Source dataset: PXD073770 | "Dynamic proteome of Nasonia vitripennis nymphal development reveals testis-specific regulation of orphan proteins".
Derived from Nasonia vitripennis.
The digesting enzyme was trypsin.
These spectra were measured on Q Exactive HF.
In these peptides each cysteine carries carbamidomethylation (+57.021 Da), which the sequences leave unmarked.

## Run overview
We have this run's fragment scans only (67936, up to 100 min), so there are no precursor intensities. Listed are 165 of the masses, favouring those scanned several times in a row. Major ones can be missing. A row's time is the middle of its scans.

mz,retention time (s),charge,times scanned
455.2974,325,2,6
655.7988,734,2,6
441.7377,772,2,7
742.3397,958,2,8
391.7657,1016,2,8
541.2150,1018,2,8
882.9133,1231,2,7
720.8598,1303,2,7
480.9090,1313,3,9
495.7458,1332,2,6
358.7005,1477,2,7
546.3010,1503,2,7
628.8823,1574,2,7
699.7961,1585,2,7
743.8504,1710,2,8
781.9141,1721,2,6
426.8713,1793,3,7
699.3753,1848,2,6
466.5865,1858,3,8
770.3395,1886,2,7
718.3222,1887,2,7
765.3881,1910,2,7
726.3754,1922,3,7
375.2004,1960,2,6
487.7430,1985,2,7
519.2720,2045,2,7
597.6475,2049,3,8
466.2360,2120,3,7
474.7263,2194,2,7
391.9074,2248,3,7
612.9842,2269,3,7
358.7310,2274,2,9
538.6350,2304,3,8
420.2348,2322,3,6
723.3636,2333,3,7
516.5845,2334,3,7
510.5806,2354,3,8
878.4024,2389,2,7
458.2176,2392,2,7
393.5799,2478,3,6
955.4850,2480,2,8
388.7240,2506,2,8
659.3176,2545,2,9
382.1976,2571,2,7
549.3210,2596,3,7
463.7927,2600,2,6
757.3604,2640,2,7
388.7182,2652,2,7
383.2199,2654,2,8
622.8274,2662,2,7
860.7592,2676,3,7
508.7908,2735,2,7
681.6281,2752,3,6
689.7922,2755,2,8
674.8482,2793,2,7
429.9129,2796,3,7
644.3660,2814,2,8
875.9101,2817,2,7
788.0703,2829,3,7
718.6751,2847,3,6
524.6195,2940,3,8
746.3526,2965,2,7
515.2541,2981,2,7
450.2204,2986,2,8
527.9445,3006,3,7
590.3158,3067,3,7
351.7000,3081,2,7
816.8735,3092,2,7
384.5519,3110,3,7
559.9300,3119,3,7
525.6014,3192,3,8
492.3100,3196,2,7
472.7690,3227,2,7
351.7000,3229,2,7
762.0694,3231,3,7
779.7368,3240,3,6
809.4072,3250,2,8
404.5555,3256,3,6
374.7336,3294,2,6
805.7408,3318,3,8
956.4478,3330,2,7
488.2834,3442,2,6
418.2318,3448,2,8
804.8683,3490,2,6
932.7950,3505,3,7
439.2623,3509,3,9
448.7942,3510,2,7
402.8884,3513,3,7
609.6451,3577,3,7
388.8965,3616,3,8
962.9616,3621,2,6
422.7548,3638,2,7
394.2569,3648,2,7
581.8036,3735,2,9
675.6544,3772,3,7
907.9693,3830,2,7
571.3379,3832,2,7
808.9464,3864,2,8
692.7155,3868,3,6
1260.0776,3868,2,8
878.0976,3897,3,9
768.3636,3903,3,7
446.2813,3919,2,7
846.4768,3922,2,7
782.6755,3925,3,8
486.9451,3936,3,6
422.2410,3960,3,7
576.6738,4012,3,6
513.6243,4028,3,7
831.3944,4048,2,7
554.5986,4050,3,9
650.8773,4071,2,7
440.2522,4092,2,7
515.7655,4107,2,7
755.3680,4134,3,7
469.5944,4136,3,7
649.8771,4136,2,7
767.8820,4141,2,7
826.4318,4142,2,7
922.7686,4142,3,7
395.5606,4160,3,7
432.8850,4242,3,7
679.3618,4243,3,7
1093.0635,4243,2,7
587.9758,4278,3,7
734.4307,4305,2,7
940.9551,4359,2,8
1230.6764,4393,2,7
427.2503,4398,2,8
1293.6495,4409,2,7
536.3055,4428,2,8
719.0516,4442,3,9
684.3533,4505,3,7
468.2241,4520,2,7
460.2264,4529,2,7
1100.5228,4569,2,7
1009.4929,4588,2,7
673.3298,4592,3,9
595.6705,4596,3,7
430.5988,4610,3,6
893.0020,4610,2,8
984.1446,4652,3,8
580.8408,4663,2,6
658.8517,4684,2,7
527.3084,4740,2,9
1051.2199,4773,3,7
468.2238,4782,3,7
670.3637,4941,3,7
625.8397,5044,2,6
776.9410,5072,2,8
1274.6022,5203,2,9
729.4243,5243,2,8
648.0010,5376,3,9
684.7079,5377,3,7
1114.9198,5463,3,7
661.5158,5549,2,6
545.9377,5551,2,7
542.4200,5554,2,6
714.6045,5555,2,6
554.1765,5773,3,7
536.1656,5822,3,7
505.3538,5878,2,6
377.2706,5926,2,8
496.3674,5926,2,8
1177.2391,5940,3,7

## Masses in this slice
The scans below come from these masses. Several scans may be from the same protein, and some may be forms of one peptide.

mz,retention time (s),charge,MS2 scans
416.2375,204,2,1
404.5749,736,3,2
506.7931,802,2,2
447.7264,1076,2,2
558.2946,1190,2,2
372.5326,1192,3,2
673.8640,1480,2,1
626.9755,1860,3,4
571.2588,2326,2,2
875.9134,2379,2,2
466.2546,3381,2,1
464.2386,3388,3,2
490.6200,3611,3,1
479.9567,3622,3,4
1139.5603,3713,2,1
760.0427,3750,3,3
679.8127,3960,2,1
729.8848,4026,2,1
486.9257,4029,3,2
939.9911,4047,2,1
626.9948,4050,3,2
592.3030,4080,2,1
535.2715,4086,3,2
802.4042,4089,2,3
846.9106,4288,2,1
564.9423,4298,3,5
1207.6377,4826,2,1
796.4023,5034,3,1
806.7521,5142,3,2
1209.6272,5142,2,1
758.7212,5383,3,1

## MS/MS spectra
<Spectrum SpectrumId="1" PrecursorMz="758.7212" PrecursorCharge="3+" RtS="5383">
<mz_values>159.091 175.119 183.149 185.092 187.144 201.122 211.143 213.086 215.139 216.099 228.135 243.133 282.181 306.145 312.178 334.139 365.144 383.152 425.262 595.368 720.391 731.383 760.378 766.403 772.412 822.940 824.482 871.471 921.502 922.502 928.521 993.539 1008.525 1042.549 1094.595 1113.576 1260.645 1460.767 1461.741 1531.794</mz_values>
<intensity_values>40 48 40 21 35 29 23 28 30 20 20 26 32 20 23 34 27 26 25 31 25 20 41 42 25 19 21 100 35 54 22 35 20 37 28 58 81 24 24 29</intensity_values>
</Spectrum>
Interpreted peaks: 175.12 y_1 +R; 312.18 y_2 +H; 425.26 y_3 +L; 595.37 y_5 +GL; 824.48 y_7 +TQ; 1042.55 y_8 +W(+31.99); 1113.58 y_9 +A; 1260.65 y_10 +F; 1460.77 y_12 +SI; 1531.79 y_13 +A; 766.40 y_13^2; 822.94 y_14^2 +I; 871.47 y_15^2 +P; 213.09 b_2-18; 183.15 PI-28 internal; 201.12 SI internal; 211.14 PI internal; 216.10 TN internal; 282.18 PIA internal; 159.09 Imm-W
Proposed peptide: ETSTNPIASIFAW(+31.99)TQGLLHR
P(correct): 90%

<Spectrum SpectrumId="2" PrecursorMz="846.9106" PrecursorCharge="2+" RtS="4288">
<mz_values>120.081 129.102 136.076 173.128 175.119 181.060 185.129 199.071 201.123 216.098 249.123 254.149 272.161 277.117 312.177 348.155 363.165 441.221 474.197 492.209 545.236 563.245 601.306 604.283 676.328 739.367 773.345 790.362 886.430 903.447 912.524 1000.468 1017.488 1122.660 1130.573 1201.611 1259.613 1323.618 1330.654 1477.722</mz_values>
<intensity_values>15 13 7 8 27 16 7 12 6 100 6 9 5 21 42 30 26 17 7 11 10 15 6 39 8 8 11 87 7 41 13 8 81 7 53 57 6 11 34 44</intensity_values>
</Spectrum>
Interpreted peaks: 175.12 y_1 +R; 312.18 y_2 +H; 441.22 y_3 +E; 604.28 y_4 +Y; 1017.49 y_7 +NIW; 1130.57 y_8 +L; 1201.61 y_9 +A; 601.31 y_9^2; 1330.65 y_10 +E; 1477.72 y_11 +F; 739.37 y_11^2; 216.10 b_2 +SQ; 363.17 b_3 +F; 492.21 b_4 +E; 563.25 b_5 +A; 676.33 b_6 +L; 903.45 b_8 +NI; 1000.47 y_7-17; 199.07 b_2-17; 474.20 b_4-18; 545.24 b_5-18; 773.35 b_7-17; 886.43 b_8-17; 185.13 AL internal; 249.12 FE-28 internal; 277.12 FE internal; 348.16 FEA internal; 120.08 Imm-F; 136.08 Imm-Y
Proposed peptide: SQFEALNIWYEHR
P(correct): 99%

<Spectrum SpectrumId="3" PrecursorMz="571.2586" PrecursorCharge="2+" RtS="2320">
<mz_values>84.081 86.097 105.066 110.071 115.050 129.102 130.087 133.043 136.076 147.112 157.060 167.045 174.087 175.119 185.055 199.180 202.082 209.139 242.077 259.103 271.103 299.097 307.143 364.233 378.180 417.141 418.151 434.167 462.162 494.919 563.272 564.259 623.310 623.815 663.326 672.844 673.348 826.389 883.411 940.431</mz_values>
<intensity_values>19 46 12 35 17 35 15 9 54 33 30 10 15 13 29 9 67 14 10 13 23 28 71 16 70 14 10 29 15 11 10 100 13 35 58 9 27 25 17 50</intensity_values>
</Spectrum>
Interpreted peaks: 147.11 y_1 +K; 307.14 y_2 +C; 378.18 y_3 +A; 564.26 y_4 +W; 663.33 y_5 +V; 826.39 y_6 +Y; 883.41 y_7 +G; 940.43 y_8 +G; 202.08 b_2 +SN; 259.10 b_3 +G; 129.10 y_1-18; 130.09 y_1-17; 185.06 b_2-17; 242.08 b_3-17; 299.10 b_4-17; 462.16 b_5-17; 174.09 a_2; 115.05 GG internal; 418.15 WAC internal; 84.08 Imm-K-17; 133.04 Imm-C(cam); 136.08 Imm-Y
Proposed peptide: SNGGYVWACK
P(correct): 99%

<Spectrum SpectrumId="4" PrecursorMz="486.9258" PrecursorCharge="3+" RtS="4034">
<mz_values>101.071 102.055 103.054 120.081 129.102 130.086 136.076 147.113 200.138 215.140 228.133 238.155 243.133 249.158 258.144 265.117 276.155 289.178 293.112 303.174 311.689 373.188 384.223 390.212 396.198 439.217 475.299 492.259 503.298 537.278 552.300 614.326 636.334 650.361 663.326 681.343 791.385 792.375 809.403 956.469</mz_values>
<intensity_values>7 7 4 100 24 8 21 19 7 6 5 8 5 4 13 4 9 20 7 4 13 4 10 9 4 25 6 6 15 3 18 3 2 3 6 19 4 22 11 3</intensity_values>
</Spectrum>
Interpreted peaks: 147.11 y_1 +K; 276.16 y_2 +E; 439.22 y_3 +Y; 552.30 y_4 +I; 681.34 y_5 +E; 809.40 y_6 +Q; 956.47 y_7 +F; 390.21 b_3 +FKN; 503.30 b_4 +I; 650.36 b_5 +F; 129.10 y_1-18; 130.09 y_1-17; 258.14 y_2-18; 663.33 y_5-18; 791.39 y_6-18; 792.38 y_6-17; 396.20 y_6-18^2; 373.19 b_3-17; 475.30 a_4; 200.14 NI-28 internal; 215.14 EI-28 internal; 228.13 NI internal; 243.13 EI internal; 265.12 YE-28 internal; 293.11 YE internal; 101.07 Imm-Q; 102.06 Imm-E; 120.08 Imm-F; 136.08 Imm-Y
Proposed peptide: FKNIFQEIYEK
P(correct): 99%

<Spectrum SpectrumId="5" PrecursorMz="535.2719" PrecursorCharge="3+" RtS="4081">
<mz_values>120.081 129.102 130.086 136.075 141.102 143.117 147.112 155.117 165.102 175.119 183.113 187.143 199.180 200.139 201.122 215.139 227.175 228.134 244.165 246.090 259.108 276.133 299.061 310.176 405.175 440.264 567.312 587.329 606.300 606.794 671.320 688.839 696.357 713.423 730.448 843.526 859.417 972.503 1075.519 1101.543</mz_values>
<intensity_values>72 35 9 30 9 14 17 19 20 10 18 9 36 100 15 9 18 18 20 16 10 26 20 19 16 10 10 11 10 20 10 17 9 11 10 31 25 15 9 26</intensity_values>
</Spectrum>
Interpreted peaks: 147.11 y_1 +K; 310.18 y_2 +Y; 567.31 y_4 +KE; 696.36 y_5 +E; 859.42 y_6 +Y; 972.50 y_7 +I; 1101.54 y_8 +E; 688.84 y_10^2 +FQ; 228.13 b_2 +NI; 129.10 y_1-18; 130.09 y_1-17; 606.30 y_9-18^2; 606.79 y_9-17^2; 200.14 a_2; 276.13 FQ internal; 405.18 FQE internal; 120.08 Imm-F; 136.08 Imm-Y
Proposed peptide: NIFQEIYEKEYK
P(correct): 99%

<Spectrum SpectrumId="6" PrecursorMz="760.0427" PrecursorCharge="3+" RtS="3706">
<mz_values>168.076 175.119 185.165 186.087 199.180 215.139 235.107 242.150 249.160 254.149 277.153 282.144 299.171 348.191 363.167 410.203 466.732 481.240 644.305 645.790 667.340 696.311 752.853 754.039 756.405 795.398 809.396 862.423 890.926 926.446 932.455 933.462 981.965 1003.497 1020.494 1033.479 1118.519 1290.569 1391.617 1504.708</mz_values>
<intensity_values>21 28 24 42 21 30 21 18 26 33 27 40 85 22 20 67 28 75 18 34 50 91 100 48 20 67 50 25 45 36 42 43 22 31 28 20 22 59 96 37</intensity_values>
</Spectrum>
Interpreted peaks: 175.12 y_1 +R; 667.34 y_5; 795.40 y_6 +Q; 932.46 y_7 +H; 466.73 y_7^2; 1003.50 y_8 +A; 1118.52 y_9 +D; 1290.57 y_11 +GD; 645.79 y_11^2; 1391.62 y_12 +T; 696.31 y_12^2; 1504.71 y_13 +I; 752.85 y_13^2; 809.40 y_14^2 +I; 890.93 y_15^2 +Y; 926.45 y_16^2 +A; 186.09 b_2 +QG; 299.17 b_3 +I; 981.97 y_17-17^2; 168.08 b_2-18; 282.14 b_3-17; 410.20 b_4-17; 481.24 b_5-17; 644.31 b_6-17; 756.41 b_7-18; 754.04 p-18^3; 215.14 IT internal; 235.11 AY internal; 242.15 IQ internal; 249.16 YI-28 internal; 277.15 YI internal; 348.19 AYI internal; 363.17 QAY internal; 933.46 y_7 iso1
Proposed peptide: QGIQAYIITGDDAHQSEYIR
P(correct): 99%

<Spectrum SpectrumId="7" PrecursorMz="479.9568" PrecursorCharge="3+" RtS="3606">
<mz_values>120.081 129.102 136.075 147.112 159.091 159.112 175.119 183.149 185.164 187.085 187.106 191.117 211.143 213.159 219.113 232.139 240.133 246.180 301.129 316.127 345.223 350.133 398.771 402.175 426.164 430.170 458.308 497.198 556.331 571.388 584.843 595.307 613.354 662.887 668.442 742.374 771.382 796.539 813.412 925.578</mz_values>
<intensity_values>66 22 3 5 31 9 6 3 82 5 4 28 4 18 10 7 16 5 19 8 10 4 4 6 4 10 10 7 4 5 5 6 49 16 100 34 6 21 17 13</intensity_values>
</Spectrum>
Interpreted peaks: 175.12 y_1 +R; 232.14 y_2 +G; 345.22 y_3 +I; 458.31 y_4 +I; 571.39 y_5 +I; 668.44 y_6 +P; 796.54 y_7 +K; 398.77 y_7^2; 925.58 y_8 +E; 556.33 y_9^2 +W; 584.84 y_10^2 +G; 613.35 y_11^2 +G; 662.89 y_12^2 +V; 213.16 b_2 +LV; 185.16 a_2; 183.15 PI-28 internal; 211.14 PI internal; 301.13 GGW internal; 316.13 WE internal; 430.17 GGWE internal; 159.09 Imm-W
Proposed peptide: LVGGWEKPIIIGR
P(correct): 99%

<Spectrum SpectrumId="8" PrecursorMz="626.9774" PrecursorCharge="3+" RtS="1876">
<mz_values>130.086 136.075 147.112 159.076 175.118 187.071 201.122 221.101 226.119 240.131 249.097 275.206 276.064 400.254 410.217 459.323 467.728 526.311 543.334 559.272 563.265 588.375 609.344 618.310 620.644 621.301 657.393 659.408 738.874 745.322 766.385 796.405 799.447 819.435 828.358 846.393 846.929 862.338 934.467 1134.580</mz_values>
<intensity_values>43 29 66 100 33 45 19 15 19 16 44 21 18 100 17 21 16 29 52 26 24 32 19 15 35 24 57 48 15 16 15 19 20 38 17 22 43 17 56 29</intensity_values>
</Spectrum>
Interpreted peaks: 147.11 y_1 +K; 275.21 y_2 +K; 459.32 y_4 +AI; 588.38 y_5 +E; 659.41 y_6 +A; 819.44 y_7 +C; 410.22 y_7^2; 934.47 y_8 +D; 467.73 y_8^2; 1134.58 y_10 +TV; 796.41 y_14^2; 846.93 y_15^2 +T; 187.07 b_2 +DA; 745.32 b_7; 846.39 b_8 +T; 130.09 y_1-17; 559.27 y_10-17^2; 828.36 b_8-18; 159.08 a_2; 621.30 p-17^3; 201.12 VT internal; 276.06 DC internal
Proposed peptide: DATDDKVTVDCAEAIKK
P(correct): 99%

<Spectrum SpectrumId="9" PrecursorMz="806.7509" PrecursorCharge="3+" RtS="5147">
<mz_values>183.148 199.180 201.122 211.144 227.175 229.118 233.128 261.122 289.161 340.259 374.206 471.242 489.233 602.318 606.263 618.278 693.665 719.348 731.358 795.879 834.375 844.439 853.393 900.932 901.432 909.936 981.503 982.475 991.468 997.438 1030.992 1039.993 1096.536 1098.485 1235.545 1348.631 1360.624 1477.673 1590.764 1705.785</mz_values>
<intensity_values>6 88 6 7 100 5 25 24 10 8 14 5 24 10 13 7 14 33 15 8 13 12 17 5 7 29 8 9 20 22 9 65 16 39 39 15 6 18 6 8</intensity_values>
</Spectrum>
Interpreted peaks: 289.16 y_2 +NR; 606.26 y_5 +GME; 719.35 y_6 +L; 834.38 y_7 +D; 997.44 y_8 +Y; 1098.49 y_9 +T; 1235.55 y_10 +H; 618.28 y_10^2; 1348.63 y_11 +L; 1477.67 y_12 +E; 1590.76 y_13 +I; 795.88 y_13^2; 1705.79 y_14 +D; 853.39 y_14^2; 909.94 y_15^2 +L; 991.47 y_16^2 +Y; 1039.99 y_17^2 +P; 693.67 y_17^3; 1096.54 y_18^2 +L; 731.36 y_18^3; 227.18 b_2 +LI; 340.26 b_3 +L; 900.93 y_15-18^2; 1030.99 y_17-18^2; 199.18 a_2; 183.15 LP-28 internal; 201.12 LD-28 internal; 211.14 LP internal; 229.12 LD internal; 233.13 PY-28 internal; 261.12 PY internal; 374.21 LPY internal; 471.24 LDIE internal; 489.23 PYLD internal; 602.32 PYLDI internal; 901.43 y_15-18^2 iso1
Proposed peptide: LILPYLDIELHTYDLGMENR
P(correct): 99%

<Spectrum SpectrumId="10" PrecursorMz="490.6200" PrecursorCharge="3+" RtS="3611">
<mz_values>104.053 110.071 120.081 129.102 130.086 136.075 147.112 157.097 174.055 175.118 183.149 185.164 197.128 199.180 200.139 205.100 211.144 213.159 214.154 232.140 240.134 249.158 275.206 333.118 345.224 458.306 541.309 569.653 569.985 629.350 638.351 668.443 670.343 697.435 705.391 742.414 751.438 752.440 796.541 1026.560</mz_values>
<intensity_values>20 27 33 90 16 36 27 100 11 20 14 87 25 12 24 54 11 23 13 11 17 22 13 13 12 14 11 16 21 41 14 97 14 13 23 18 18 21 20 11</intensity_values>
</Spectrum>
Relative to scan 7, the neutral mass is about 31.99 Da heavier. The peaks in common include scan 7's b_2, y_1, y_2, y_3, y_4, y_6 and y_7. Shifted by that mass, divided by the ion's charge: scan 7's y_11^2 to 629.35.
Interpreted peaks: 175.12 y_1 +R; 232.14 y_2 +G; 345.22 y_3 +I; 458.31 y_4 +I; 668.44 y_6 +PI; 796.54 y_7 +K; 629.35 y_11^2; 213.16 b_2 +LV; 185.16 a_2; 333.12 GGW(+31.99) internal
Proposed peptide: LVGGW(+31.99)EKPIIIGR
P(correct): 85%

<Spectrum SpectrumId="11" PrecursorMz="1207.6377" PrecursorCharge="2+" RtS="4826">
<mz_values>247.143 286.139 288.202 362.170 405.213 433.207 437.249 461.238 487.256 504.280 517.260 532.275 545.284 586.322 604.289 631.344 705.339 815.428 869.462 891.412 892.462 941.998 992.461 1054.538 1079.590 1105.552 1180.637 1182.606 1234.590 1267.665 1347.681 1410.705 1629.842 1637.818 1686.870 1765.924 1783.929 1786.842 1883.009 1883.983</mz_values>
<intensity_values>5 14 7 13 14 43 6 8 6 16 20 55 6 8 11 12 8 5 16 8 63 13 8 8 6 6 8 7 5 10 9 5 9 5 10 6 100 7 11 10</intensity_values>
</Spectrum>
Interpreted peaks: 517.26 y_5; 604.29 y_6 +S; 705.34 y_7 +T; 891.41 y_8 +W; 992.46 y_9 +T; 1105.55 y_10 +L; 1234.59 y_11 +E; 1347.68 y_12 +L; 1629.84 y_15 +PGK; 815.43 y_15^2; 1686.87 y_16 +G; 1783.93 y_17 +P; 892.46 y_17^2; 1883.01 y_18 +V; 942.00 y_18^2; 286.14 b_3 +AVD; 433.21 b_4 +F; 532.28 b_5 +V; 631.34 b_6 +V; 1765.92 y_17-18; 405.21 a_4; 504.28 a_5; 362.17 VDF internal; 437.25 PGPGK internal; 461.24 VDFV internal
Proposed peptide: AVDFVVPGPGKLELTWTSPSGEK
P(correct): 99%
Likely also present: VFNGSGKPIDKGPPILAEDYLDIQGQPINPWSR [z=3] - 247.14 b_2; 545.28 y_4; 869.46 y_7; 1054.54 y_9; 1410.71 y_12

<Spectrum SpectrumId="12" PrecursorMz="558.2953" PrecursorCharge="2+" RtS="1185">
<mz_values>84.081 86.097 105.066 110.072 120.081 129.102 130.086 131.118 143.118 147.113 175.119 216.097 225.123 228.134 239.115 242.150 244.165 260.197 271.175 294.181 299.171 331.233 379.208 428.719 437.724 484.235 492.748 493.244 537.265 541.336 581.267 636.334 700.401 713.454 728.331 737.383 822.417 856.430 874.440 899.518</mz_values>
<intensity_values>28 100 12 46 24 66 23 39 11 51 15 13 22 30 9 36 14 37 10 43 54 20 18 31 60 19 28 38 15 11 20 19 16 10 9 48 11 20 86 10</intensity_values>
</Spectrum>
Interpreted peaks: 147.11 y_1 +K; 294.18 y_2 +F; 537.27 y_4 +NE; 636.33 y_5 +V; 737.38 y_6 +T; 874.44 y_7 +H; 437.72 y_7^2; 242.15 b_2 +IQ; 379.21 b_3 +H; 822.42 b_7; 129.10 y_1-18; 130.09 y_1-17; 856.43 y_7-18; 428.72 y_7-18^2; 492.75 y_8-18^2; 493.24 y_8-17^2; 225.12 b_2-17; 239.12 HT internal; 84.08 Imm-K-17; 86.10 Imm-L/I; 110.07 Imm-H; 120.08 Imm-F
Proposed peptide: IQHTVNEFK
P(correct): 99%

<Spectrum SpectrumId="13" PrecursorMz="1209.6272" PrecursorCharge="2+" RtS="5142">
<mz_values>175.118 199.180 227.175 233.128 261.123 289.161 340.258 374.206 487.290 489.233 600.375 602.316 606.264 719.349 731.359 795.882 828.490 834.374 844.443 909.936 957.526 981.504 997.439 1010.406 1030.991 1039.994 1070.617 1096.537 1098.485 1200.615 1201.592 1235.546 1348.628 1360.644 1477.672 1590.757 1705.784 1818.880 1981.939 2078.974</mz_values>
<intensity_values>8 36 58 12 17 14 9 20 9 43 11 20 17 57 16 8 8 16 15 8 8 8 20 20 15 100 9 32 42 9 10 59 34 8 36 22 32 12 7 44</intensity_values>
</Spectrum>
Same neutral mass as scan 9, in a different charge state and at about the same time. The peaks in common include that scan's y_11, y_12, y_13, y_13^2, y_14, y_15^2, y_17^2 and y_18^2.
Interpreted peaks: 175.12 y_1 +R; 289.16 y_2 +N; 606.26 y_5 +GME; 719.35 y_6 +L; 834.37 y_7 +D; 997.44 y_8 +Y; 1098.49 y_9 +T; 1235.55 y_10 +H; 1348.63 y_11 +L; 1477.67 y_12 +E; 1590.76 y_13 +I; 795.88 y_13^2; 1705.78 y_14 +D; 1818.88 y_15 +L; 909.94 y_15^2; 1981.94 y_16 +Y; 2078.97 y_17 +P; 1039.99 y_17^2; 1096.54 y_18^2 +L; 227.18 b_2 +LI; 340.26 b_3 +L; 600.38 b_5 +PY; 828.49 b_7 +LD; 1070.62 b_9 +IE; 1030.99 y_17-18^2; 199.18 a_2; 1200.62 p-18^2; 233.13 PY-28 internal; 261.12 PY internal; 374.21 LPY internal; 487.29 ILPY internal; 489.23 PYLD internal; 602.32 PYLDI internal; 731.36 PYLDIE internal
Proposed peptide: LILPYLDIELHTYDLGMENR
P(correct): 99%

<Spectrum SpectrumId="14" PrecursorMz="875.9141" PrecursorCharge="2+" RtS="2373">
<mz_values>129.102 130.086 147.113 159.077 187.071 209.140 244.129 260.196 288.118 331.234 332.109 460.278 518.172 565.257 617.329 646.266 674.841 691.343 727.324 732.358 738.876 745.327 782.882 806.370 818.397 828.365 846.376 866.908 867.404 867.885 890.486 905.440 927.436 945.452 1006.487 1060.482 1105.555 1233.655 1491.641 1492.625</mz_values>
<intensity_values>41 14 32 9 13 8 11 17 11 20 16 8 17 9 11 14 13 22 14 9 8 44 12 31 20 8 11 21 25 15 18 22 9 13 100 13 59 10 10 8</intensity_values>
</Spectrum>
Relative to scan 8, the neutral mass is about 128.10 Da lighter. Recurring here: that scan's b_2, b_8 and y_1. Shifted by that mass: that scan's y_4 to 331.23 (y_3 here), y_5 to 460.28 (y_4 here), y_7 to 691.34 (y_6 here), y_8 to 806.37 (y_7 here), y_10 to 1006.49 (y_9 here).
Interpreted peaks: 147.11 y_1 +K; 260.20 y_2 +I; 331.23 y_3 +A; 460.28 y_4 +E; 691.34 y_6 +CA; 806.37 y_7 +D; 905.44 y_8 +V; 1006.49 y_9 +T; 1105.56 y_10 +V; 1233.66 y_11 +K; 617.33 y_11^2; 674.84 y_12^2 +D; 732.36 y_13^2 +D; 782.88 y_14^2 +T; 818.40 y_15^2 +A; 187.07 b_2 +DA; 288.12 b_3 +T; 518.17 b_5 +DD; 646.27 b_6 +K; 846.38 b_8 +VT; 945.45 b_9 +V; 1060.48 b_10 +D; 129.10 y_1-18; 130.09 y_1-17; 727.32 b_7-18; 828.37 b_8-18; 927.44 b_9-18; 159.08 a_2; 866.91 p-18^2; 867.40 p-17^2; 244.13 DK internal; 332.11 TDD internal
Proposed peptide: DATDDKVTVDCAEAIK
P(correct): 99%

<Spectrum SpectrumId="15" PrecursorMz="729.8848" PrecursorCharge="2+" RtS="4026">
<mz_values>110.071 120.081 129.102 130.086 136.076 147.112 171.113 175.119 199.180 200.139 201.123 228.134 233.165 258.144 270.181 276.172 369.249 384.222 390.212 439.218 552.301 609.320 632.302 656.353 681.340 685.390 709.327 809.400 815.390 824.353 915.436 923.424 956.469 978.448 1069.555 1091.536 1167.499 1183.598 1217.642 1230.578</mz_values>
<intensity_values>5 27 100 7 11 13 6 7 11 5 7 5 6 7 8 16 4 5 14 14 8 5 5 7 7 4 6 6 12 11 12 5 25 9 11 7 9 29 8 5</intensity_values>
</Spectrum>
Same neutral mass as scan 4, at another charge and at about the same time. Recurring here: that scan's b_3, y_1, y_3, y_4, y_5, y_6 and y_7.
Interpreted peaks: 147.11 y_1 +K; 439.22 y_3 +YE; 552.30 y_4 +I; 681.34 y_5 +E; 809.40 y_6 +Q; 956.47 y_7 +F; 1069.56 y_8 +I; 656.35 y_10^2 +KN; 276.17 b_2 +FK; 390.21 b_3 +N; 1183.60 b_9; 129.10 y_1-18; 130.09 y_1-17; 258.14 y_2-18; 200.14 NI-28 internal; 228.13 NI internal; 120.08 Imm-F; 136.08 Imm-Y
Proposed peptide: FKNIFQEIYEK
P(correct): 99%

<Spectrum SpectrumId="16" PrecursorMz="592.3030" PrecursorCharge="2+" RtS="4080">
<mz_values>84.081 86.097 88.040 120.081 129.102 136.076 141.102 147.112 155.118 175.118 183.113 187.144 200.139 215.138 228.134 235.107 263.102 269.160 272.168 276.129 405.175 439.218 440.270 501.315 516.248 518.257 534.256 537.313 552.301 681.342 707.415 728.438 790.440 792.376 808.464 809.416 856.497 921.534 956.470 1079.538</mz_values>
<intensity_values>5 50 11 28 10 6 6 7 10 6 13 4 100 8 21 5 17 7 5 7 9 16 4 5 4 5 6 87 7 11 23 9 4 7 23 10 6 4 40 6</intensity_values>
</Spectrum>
Compared with scan 15, the neutral mass is about 275.16 Da lighter. The peaks in common include scan 15's y_1, y_3, y_4, y_5 and y_7.
Interpreted peaks: 147.11 y_1 +K; 439.22 y_3 +YE; 552.30 y_4 +I; 681.34 y_5 +E; 956.47 y_7 +FQ; 228.13 b_2 +NI; 129.10 y_1-18; 792.38 y_6-17; 200.14 a_2; 405.18 FQE internal; 518.26 IFQE internal; 84.08 Imm-K-17; 86.10 Imm-L/I; 120.08 Imm-F; 136.08 Imm-Y
Proposed peptide: NIFQEIYEK
P(correct): 99%
Likely also present: FDLTGIPPAPR [z=2] - 175.12 y_1; 263.10 b_2; 534.26 b_5; 537.31 y_5; 707.42 y_7; 808.46 y_8

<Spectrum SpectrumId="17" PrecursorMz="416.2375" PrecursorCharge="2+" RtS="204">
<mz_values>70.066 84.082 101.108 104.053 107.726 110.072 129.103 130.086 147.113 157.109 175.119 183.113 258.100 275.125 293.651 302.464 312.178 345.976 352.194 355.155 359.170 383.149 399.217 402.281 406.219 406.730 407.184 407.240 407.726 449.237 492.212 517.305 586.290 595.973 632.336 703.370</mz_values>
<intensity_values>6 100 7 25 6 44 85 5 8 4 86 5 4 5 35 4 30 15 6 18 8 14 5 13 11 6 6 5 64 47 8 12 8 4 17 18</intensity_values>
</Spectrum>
Interpreted peaks: 175.12 y_1 +R; 402.28 y_3 +VK; 517.31 y_4 +D; 632.34 y_5 +D; 703.37 y_6 +A; 352.19 y_6^2; 157.11 y_1-18; 183.11 b_2-17; 101.11 a_1; 407.24 p-18^2; 407.73 p-17^2; 84.08 Imm-K-17
Proposed peptide: KADDVKR
P(correct): 99%

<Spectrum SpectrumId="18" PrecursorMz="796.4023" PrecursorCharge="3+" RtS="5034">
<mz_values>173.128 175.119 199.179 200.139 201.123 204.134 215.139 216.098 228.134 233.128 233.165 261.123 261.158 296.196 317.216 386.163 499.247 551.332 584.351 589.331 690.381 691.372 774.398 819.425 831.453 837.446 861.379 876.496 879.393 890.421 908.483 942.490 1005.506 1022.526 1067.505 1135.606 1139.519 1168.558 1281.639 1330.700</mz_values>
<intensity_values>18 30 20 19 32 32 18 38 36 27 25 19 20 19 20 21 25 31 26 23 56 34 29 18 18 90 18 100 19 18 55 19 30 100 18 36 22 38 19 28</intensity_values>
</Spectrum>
Interpreted peaks: 204.13 y_2 +GK; 317.22 y_3 +L; 589.33 y_6 +NSA; 690.38 y_7 +T; 837.45 y_8 +F; 908.48 y_9 +A; 1022.53 y_10 +N; 1135.61 y_11 +I; 216.10 b_2 +TN; 879.39 b_8; 1005.51 y_10-17; 386.16 b_4-18; 499.25 b_5-18; 861.38 b_8-18; 200.14 IN-28 internal; 215.14 TI internal; 228.13 IN internal; 233.13 PY-28 internal; 261.12 PY internal
Proposed peptide: TNSTITCTPYLINAFTNSALGK
P(correct): 99%

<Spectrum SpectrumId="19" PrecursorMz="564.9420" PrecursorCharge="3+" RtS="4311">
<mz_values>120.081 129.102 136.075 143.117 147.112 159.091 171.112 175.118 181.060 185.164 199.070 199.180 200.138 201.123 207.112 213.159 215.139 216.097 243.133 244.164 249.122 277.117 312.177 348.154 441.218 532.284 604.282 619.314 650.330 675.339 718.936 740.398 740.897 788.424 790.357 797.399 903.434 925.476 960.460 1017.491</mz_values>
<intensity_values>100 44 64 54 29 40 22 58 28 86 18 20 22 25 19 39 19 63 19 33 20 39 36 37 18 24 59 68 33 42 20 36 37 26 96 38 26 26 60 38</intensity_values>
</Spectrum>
Same neutral mass as scan 2, at another charge and at about the same time. The peaks in common include that scan's b_2, y_1, y_2, y_3, y_4 and y_7.
Interpreted peaks: 175.12 y_1 +R; 312.18 y_2 +H; 441.22 y_3 +E; 604.28 y_4 +Y; 790.36 y_5 +W; 1017.49 y_7 +NI; 216.10 b_2 +SQ; 199.07 b_2-17; 348.15 FEA internal; 120.08 Imm-F; 136.08 Imm-Y; 159.09 Imm-W
Proposed peptide: SQFEALNIWYEHR
P(correct): 99%

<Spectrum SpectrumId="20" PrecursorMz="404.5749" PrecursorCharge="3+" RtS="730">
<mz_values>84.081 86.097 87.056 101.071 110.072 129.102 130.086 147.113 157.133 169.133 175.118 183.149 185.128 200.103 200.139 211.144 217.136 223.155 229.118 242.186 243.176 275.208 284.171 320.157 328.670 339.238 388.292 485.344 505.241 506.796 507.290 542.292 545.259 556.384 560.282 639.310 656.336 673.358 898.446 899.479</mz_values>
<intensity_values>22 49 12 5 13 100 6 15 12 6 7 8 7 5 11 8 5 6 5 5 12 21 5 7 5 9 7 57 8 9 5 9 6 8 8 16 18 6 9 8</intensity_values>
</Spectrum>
Interpreted peaks: 147.11 y_1 +K; 275.21 y_2 +K; 388.29 y_3 +L; 485.34 y_4 +P; 243.18 y_4^2; 556.38 y_5 +A; 506.80 y_9^2; 200.14 b_2 +AK; 542.29 b_5 +LDN; 656.34 b_6 +N; 328.67 b_6^2; 129.10 y_1-18; 130.09 y_1-17; 639.31 b_6-17; 320.16 b_6-17^2; 183.15 PL-28 internal; 211.14 PL internal; 229.12 LD internal; 242.19 KL internal; 339.24 PLK internal; 84.08 Imm-K-17; 86.10 Imm-L/I; 87.06 Imm-N
Proposed peptide: AKLDNNAPLKK
P(correct): 99%

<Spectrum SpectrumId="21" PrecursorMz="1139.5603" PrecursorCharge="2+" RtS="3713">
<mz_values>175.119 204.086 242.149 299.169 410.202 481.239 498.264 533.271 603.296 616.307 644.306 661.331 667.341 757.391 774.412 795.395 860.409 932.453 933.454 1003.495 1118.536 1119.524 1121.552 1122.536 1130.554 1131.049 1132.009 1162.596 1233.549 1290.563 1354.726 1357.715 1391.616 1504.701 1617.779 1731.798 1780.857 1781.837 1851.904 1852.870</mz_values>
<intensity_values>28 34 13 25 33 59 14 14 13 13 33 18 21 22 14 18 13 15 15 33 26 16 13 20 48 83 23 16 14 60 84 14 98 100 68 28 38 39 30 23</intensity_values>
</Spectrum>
The same neutral mass as scan 6, at another charge and at about the same time. Shared peaks include scan 6's y_5, y_6, y_7, y_8, y_9, y_11, y_12 and y_13.
Interpreted peaks: 175.12 y_1 +R; 667.34 y_5; 795.40 y_6 +Q; 932.45 y_7 +H; 1003.50 y_8 +A; 1118.54 y_9 +D; 1233.55 y_10 +D; 1290.56 y_11 +G; 1391.62 y_12 +T; 1504.70 y_13 +I; 1617.78 y_14 +I; 1780.86 y_15 +Y; 1851.90 y_16 +A; 299.17 b_3 +QGI; 498.26 b_5 +QA; 661.33 b_6 +Y; 774.41 b_7 +I; 410.20 b_4-17; 481.24 b_5-17; 644.31 b_6-17; 757.39 b_7-17; 1130.55 p-18^2; 1131.05 p-17^2; 242.15 IQ internal; 933.45 y_7 iso1
Proposed peptide: QGIQAYIITGDDAHQSEYIR
P(correct): 99%

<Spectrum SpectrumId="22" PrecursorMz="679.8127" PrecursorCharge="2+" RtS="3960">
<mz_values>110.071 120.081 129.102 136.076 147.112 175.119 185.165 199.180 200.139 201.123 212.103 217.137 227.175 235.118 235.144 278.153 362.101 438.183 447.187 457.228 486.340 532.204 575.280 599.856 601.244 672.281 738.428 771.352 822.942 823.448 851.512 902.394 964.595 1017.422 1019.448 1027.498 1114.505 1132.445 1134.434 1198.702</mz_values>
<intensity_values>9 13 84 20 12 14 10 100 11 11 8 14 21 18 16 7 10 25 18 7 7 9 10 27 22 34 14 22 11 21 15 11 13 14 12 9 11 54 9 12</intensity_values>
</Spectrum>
Interpreted peaks: 147.11 y_1 +K; 278.15 y_2 +M; 438.18 y_3 +C; 601.24 y_4 +Y; 672.28 y_5 +A; 771.35 y_6 +V; 902.39 y_7 +M; 1017.42 y_8 +D; 1132.45 y_9 +D; 227.18 b_2 +LI; 457.23 b_4 +DD; 129.10 y_1-18; 199.18 a_2; 362.10 DDM internal; 136.08 Imm-Y
Proposed peptide: LIDDMVAYCMK
P(correct): 99%

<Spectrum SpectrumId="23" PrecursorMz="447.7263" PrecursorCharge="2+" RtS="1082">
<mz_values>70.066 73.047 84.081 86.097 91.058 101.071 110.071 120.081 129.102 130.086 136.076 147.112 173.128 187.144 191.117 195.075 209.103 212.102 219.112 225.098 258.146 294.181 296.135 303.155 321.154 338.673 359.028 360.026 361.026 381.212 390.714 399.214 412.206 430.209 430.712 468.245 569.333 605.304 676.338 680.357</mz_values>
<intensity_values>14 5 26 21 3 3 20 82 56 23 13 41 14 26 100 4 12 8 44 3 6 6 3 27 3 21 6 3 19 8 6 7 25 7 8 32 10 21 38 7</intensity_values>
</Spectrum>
Interpreted peaks: 147.11 y_1 +K; 294.18 y_2 +F; 381.21 y_3 +S; 468.25 y_4 +S; 605.30 y_5 +H; 303.16 y_5^2; 676.34 y_6 +A; 338.67 y_6^2; 412.21 y_7^2 +F; 219.11 b_2 +AF; 129.10 y_1-18; 130.09 y_1-17; 191.12 a_2; 209.10 AH internal; 225.10 HS internal; 296.14 AHS internal; 84.08 Imm-K-17; 110.07 Imm-H; 120.08 Imm-F
Proposed peptide: AFAHSSFK
P(correct): 99%

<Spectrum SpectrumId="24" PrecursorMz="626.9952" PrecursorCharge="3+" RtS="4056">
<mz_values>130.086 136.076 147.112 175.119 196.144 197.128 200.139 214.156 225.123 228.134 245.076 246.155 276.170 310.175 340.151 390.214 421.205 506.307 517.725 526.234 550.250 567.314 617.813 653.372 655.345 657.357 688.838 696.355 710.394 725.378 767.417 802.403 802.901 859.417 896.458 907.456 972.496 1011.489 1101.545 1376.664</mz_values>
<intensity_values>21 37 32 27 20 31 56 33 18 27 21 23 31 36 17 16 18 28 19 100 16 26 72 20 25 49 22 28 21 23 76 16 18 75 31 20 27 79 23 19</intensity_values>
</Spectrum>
Compared with scan 5, this peptide measures about 275.17 Da heavier. The peaks in common include scan 5's y_1, y_2, y_4, y_5, y_6, y_7, y_8 and y_10^2.
Interpreted peaks: 147.11 y_1 +K; 310.18 y_2 +Y; 567.31 y_4 +KE; 696.36 y_5 +E; 859.42 y_6 +Y; 972.50 y_7 +I; 1101.55 y_8 +E; 1376.66 y_10 +FQ; 688.84 y_10^2; 802.40 y_12^2 +NI; 276.17 b_2 +FK; 390.21 b_3 +N; 907.46 b_7; 130.09 y_1-17; 421.21 y_3-18; 550.25 YEKE internal; 136.08 Imm-Y; 802.90 y_12^2 iso1
Proposed peptide: FKNIFQEIYEKEYK
P(correct): 99%

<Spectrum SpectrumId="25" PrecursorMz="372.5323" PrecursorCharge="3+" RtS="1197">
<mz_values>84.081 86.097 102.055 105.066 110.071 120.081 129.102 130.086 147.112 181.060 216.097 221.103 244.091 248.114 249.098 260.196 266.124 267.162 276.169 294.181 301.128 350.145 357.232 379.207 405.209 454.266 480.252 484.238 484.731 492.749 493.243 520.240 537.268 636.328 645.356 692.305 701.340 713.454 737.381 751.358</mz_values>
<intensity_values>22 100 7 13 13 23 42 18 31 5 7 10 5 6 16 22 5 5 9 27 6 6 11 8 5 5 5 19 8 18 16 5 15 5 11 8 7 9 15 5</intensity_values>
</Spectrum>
Same neutral mass as scan 12, at another charge and at about the same time. The peaks in common include that scan's b_3, y_1, y_2, y_4, y_5 and y_6.
Interpreted peaks: 147.11 y_1 +K; 294.18 y_2 +F; 537.27 y_4 +NE; 636.33 y_5 +V; 737.38 y_6 +T; 379.21 b_3 +IQH; 480.25 b_4 +T; 129.10 y_1-18; 130.09 y_1-17; 276.17 y_2-18; 405.21 y_3-18; 520.24 y_4-17; 492.75 y_8-18^2; 493.24 y_8-17^2; 216.10 NE-28 internal; 244.09 NE internal; 266.12 QH internal; 84.08 Imm-K-17; 86.10 Imm-L/I; 102.06 Imm-E; 110.07 Imm-H; 120.08 Imm-F
Proposed peptide: IQHTVNEFK
P(correct): 99%

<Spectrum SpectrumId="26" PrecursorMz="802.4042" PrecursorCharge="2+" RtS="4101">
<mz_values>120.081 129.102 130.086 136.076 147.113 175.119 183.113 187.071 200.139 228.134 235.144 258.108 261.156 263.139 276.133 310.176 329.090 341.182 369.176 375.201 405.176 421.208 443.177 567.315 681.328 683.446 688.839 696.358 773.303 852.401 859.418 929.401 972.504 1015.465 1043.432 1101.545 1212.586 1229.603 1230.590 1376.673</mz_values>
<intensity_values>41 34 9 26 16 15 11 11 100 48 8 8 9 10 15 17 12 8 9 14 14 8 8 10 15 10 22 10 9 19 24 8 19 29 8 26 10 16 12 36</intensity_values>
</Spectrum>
The same neutral mass as scan 5, in a different charge state and at about the same time. Shared peaks include that scan's y_1, y_2, y_4, y_5, y_6, y_7, y_8 and y_10^2.
Interpreted peaks: 147.11 y_1 +K; 310.18 y_2 +Y; 567.32 y_4 +KE; 696.36 y_5 +E; 859.42 y_6 +Y; 972.50 y_7 +I; 1101.55 y_8 +E; 1229.60 y_9 +Q; 1376.67 y_10 +F; 688.84 y_10^2; 228.13 b_2 +NI; 375.20 b_3 +F; 129.10 y_1-18; 130.09 y_1-17; 421.21 y_3-18; 1212.59 y_9-17; 200.14 a_2; 258.11 QE internal; 276.13 FQ internal; 405.18 FQE internal; 120.08 Imm-F; 136.08 Imm-Y
Proposed peptide: NIFQEIYEKEYK
P(correct): 99%

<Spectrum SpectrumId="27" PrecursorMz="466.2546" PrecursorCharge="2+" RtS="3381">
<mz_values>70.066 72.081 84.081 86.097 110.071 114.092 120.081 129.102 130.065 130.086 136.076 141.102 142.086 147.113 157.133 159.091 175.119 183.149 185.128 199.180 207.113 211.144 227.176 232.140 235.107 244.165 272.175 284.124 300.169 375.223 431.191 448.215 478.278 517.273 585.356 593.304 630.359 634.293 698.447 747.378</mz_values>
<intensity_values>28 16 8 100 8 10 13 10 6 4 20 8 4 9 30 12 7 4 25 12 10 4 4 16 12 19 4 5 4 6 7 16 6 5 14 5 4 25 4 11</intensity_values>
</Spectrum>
Interpreted peaks: 175.12 y_1 +R; 232.14 y_2 +G; 448.22 y_4 +TD; 634.29 y_5 +W; 747.38 y_6 +L; 185.13 b_2 +AL; 431.19 y_4-17; 157.13 a_2; 199.18 LL-28 internal; 227.18 LL internal; 272.18 LW-28 internal; 300.17 LW internal; 86.10 Imm-L/I; 159.09 Imm-W
Proposed peptide: ALLWTDGR
P(correct): 99%

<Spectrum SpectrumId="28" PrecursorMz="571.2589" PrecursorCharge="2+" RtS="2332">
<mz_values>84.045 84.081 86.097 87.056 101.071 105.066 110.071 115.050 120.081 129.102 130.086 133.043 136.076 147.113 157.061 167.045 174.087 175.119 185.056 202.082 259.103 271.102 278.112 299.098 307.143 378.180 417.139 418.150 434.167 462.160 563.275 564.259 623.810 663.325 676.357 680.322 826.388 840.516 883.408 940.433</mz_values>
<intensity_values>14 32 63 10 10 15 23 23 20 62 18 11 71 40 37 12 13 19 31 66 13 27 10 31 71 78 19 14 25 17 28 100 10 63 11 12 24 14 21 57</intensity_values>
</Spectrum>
The same precursor as scan 3 and at about the same time. The peaks in common include scan 3's y_1, y_2, y_3, y_4, y_5, y_6, y_7 and y_8.
Interpreted peaks: 147.11 y_1 +K; 307.14 y_2 +C; 378.18 y_3 +A; 564.26 y_4 +W; 663.33 y_5 +V; 826.39 y_6 +Y; 883.41 y_7 +G; 940.43 y_8 +G; 202.08 b_2 +SN; 259.10 b_3 +G; 129.10 y_1-18; 130.09 y_1-17; 185.06 b_2-17; 299.10 b_4-17; 462.16 b_5-17; 174.09 a_2; 115.05 GG internal; 278.11 GGY internal; 418.15 WAC internal; 84.08 Imm-K-17; 87.06 Imm-N; 133.04 Imm-C(cam); 136.08 Imm-Y
Proposed peptide: SNGGYVWACK
P(correct): 99%

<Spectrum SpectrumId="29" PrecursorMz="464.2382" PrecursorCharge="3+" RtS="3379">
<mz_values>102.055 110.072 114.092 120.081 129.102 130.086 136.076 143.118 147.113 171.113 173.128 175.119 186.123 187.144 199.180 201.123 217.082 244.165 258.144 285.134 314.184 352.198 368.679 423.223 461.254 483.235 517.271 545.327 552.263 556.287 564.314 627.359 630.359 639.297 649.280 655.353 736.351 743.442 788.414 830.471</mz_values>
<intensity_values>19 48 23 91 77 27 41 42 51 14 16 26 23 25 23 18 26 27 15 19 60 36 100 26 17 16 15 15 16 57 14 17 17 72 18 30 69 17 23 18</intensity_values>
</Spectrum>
Interpreted peaks: 147.11 y_1 +K; 423.22 y_3 +FE; 552.26 y_4 +E; 639.30 y_5 +S; 736.35 y_6 +P; 368.68 y_6^2; 352.20 b_3 +TLH; 556.29 b_5 +FG; 655.35 b_6 +V; 129.10 y_1-18; 130.09 y_1-17; 258.14 y_2-18; 187.14 a_2; 627.36 a_6; 217.08 SE internal; 285.13 HF internal; 102.06 Imm-E; 110.07 Imm-H; 120.08 Imm-F
Proposed peptide: TLHFGVPSEFEK
P(correct): 99%

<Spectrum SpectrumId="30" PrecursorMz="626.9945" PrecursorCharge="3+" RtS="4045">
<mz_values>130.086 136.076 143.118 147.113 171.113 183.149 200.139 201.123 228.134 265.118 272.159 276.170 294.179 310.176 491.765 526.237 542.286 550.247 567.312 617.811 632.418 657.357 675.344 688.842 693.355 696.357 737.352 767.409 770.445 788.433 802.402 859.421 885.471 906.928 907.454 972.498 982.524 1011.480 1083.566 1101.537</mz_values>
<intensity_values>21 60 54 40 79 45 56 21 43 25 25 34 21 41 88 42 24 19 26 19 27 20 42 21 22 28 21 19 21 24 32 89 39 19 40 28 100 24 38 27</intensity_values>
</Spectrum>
Same precursor as scan 24 and at about the same time. Recurring here: that scan's y_2, y_4, y_5, y_6, y_7, y_8, y_10^2 and y_12^2.
Interpreted peaks: 147.11 y_1 +K; 310.18 y_2 +Y; 567.31 y_4 +KE; 696.36 y_5 +E; 859.42 y_6 +Y; 972.50 y_7 +I; 1101.54 y_8 +E; 688.84 y_10^2 +FQ; 802.40 y_12^2 +NI; 276.17 b_2 +FK; 907.45 b_7; 130.09 y_1-17; 550.25 YEKE internal; 136.08 Imm-Y
Proposed peptide: FKNIFQEIYEKEYK
P(correct): 99%

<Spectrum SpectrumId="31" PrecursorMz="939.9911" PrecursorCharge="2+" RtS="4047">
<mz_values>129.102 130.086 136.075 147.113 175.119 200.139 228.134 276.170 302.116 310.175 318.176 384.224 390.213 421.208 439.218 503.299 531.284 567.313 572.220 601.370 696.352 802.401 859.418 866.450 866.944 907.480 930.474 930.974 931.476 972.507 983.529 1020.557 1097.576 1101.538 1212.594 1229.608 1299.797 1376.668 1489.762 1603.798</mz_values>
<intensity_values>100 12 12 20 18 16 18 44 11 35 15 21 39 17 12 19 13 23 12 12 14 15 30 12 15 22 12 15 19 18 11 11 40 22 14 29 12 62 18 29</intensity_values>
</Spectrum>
The same neutral mass as scan 24, in a different charge state and at about the same time. Shared peaks include scan 24's y_2, y_4, y_5, y_6, y_7, y_8, y_10 and y_12^2.
Interpreted peaks: 147.11 y_1 +K; 310.18 y_2 +Y; 439.22 y_3 +E; 567.31 y_4 +K; 696.35 y_5 +E; 859.42 y_6 +Y; 972.51 y_7 +I; 1101.54 y_8 +E; 1229.61 y_9 +Q; 1376.67 y_10 +F; 1489.76 y_11 +I; 1603.80 y_12 +N; 802.40 y_12^2; 866.45 y_13^2 +K; 276.17 b_2 +FK; 390.21 b_3 +N; 503.30 b_4 +I; 1020.56 b_8; 129.10 y_1-18; 130.09 y_1-17; 421.21 y_3-18; 930.97 p-18^2; 931.48 p-17^2; 200.14 NI-28 internal; 228.13 NI internal; 136.08 Imm-Y
Proposed peptide: FKNIFQEIYEKEYK
P(correct): 90%

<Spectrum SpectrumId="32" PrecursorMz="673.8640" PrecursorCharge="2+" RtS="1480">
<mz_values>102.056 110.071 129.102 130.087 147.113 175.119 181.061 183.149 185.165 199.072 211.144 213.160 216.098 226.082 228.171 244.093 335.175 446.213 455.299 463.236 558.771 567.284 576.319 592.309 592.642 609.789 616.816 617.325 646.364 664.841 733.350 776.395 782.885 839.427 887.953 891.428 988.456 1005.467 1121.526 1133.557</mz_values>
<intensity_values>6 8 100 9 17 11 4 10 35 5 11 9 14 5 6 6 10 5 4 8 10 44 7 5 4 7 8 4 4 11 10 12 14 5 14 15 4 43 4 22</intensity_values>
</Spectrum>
Interpreted peaks: 147.11 y_1 +K; 335.18 y_3 +GM; 463.24 y_4 +Q; 576.32 y_5 +I; 776.40 y_7 +AE; 891.43 y_8 +D; 446.21 y_8^2; 1005.47 y_9 +N; 1133.56 y_10 +K; 567.28 y_10^2; 616.82 y_11^2 +V; 213.16 b_2 +LV; 455.30 b_4 +KN; 129.10 y_1-18; 130.09 y_1-17; 988.46 y_9-17; 558.77 y_10-17^2; 185.17 a_2; 664.84 p-17^2; 228.17 VK internal; 102.06 Imm-E
Proposed peptide: LVKNDAEIQGMK at M+1
P(correct): 99%

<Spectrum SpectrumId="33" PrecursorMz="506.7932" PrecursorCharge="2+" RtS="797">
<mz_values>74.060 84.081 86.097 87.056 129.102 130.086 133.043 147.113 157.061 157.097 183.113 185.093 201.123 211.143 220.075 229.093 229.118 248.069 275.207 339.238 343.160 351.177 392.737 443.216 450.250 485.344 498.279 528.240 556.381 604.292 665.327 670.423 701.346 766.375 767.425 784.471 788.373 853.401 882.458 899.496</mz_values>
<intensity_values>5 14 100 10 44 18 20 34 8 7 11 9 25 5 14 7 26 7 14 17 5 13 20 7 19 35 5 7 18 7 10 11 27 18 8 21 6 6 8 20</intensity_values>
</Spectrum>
Compared with scan 20, this peptide measures about 199.13 Da lighter. Shared peaks include scan 20's y_1, y_2, y_4 and y_5. Moved by the same mass: that scan's b_5 to 343.16 (b_3 here).
Interpreted peaks: 147.11 y_1 +K; 275.21 y_2 +K; 485.34 y_4 +PL; 556.38 y_5 +A; 670.42 y_6 +N; 784.47 y_7 +N; 392.74 y_7^2; 899.50 y_8 +D; 450.25 y_8^2; 229.12 b_2 +LD; 343.16 b_3 +N; 528.24 b_5 +NA; 129.10 y_1-18; 130.09 y_1-17; 201.12 a_2; 498.28 p-17^2; 211.14 PL internal; 229.09 NN internal; 339.24 PLK internal; 84.08 Imm-K-17; 86.10 Imm-L/I; 87.06 Imm-N
Proposed peptide: LDNNAPLKK
P(correct): 99%

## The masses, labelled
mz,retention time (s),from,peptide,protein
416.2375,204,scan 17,KADDVKR,Isocitrate dehydrogenase [NADP] (A0A7M7GAJ9)
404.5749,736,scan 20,AKLDNNAPLKK,Isocitrate dehydrogenase [NADP] (A0A7M7GAJ9)
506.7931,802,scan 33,LDNNAPLKK,Isocitrate dehydrogenase [NADP] (A0A7M7GAJ9)
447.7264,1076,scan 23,AFAHSSFK,Isocitrate dehydrogenase [NADP] (A0A7M7GAJ9)
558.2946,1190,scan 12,IQHTVNEFK,Isocitrate dehydrogenase [NADP] (A0A7M7GAJ9)
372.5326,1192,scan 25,IQHTVNEFK,Isocitrate dehydrogenase [NADP] (A0A7M7GAJ9)
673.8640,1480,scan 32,LVKNDAEIQGMK at M+1,Xaa-Pro aminopeptidase ApepP (A0A7M7G1Z4)
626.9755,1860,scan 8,DATDDKVTVDCAEAIKK,Isocitrate dehydrogenase [NADP] (A0A7M7GAJ9)
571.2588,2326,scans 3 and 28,SNGGYVWACK,Isocitrate dehydrogenase [NADP] (A0A7M7GAJ9)
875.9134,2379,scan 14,DATDDKVTVDCAEAIK,Isocitrate dehydrogenase [NADP] (A0A7M7GAJ9)
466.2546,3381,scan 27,ALLWTDGR,Xaa-Pro aminopeptidase ApepP (A0A7M7G1Z4)
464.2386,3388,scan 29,TLHFGVPSEFEK,Xaa-Pro aminopeptidase ApepP (A0A7M7G1Z4)
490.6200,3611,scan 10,LVGGW(+31.99)EKPIIIGR,Isocitrate dehydrogenase [NADP] (A0A7M7GAJ9)
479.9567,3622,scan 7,LVGGWEKPIIIGR,Isocitrate dehydrogenase [NADP] (A0A7M7GAJ9)
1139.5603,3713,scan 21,QGIQAYIITGDDAHQSEYIR,Xaa-Pro aminopeptidase ApepP (A0A7M7G1Z4)
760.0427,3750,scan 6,QGIQAYIITGDDAHQSEYIR,Xaa-Pro aminopeptidase ApepP (A0A7M7G1Z4)
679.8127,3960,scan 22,LIDDMVAYCMK,Isocitrate dehydrogenase [NADP] (A0A7M7GAJ9)
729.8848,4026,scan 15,FKNIFQEIYEK,Isocitrate dehydrogenase [NADP] (A0A7M7GAJ9)
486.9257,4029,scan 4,FKNIFQEIYEK,Isocitrate dehydrogenase [NADP] (A0A7M7GAJ9)
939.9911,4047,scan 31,FKNIFQEIYEKEYK,Isocitrate dehydrogenase [NADP] (A0A7M7GAJ9)
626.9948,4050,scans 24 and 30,FKNIFQEIYEKEYK,Isocitrate dehydrogenase [NADP] (A0A7M7GAJ9)
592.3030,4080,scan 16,NIFQEIYEK,Isocitrate dehydrogenase [NADP] (A0A7M7GAJ9)
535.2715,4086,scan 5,NIFQEIYEKEYK,Isocitrate dehydrogenase [NADP] (A0A7M7GAJ9)
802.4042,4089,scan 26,NIFQEIYEKEYK,Isocitrate dehydrogenase [NADP] (A0A7M7GAJ9)
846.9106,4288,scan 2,SQFEALNIWYEHR,Isocitrate dehydrogenase [NADP] (A0A7M7GAJ9)
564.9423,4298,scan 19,SQFEALNIWYEHR,Isocitrate dehydrogenase [NADP] (A0A7M7GAJ9)
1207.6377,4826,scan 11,AVDFVVPGPGKLELTWTSPSGEK,Isocitrate dehydrogenase [NADP] (A0A7M7GAJ9)
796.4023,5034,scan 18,TNSTITCTPYLINAFTNSALGK,Major facilitator superfamily (MFS) profile domain-containing protein (A0A7M7TCX0)
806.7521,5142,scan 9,LILPYLDIELHTYDLGMENR,Isocitrate dehydrogenase [NADP] (A0A7M7GAJ9)
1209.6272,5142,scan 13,LILPYLDIELHTYDLGMENR,Isocitrate dehydrogenase [NADP] (A0A7M7GAJ9)
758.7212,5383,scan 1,ETSTNPIASIFAW(+31.99)TQGLLHR,Isocitrate dehydrogenase [NADP] (A0A7M7GAJ9)

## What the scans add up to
- Scans 1, 2, 3, 4, 5, 7, 8, 9, 10, 11, 12, 13, 14, 15, 16, 17, 19, 20, 22, 23, 24, 25, 26, 28, 30, 31 and 33: 18 peptides of Isocitrate dehydrogenase [NADP] (A0A7M7GAJ9). These scans cover residues 100-136, 190-202, 211-242, 259-266, 291-338, 392-422 and 450-456 of its 479 residues.
- Scans 6, 21, 27, 29 and 32: 4 peptides of Xaa-Pro aminopeptidase ApepP (100115136, A0A7M7G1Z4). These scans cover residues 24-43, 69-76, 314-325 and 425-436 of its 617 residues.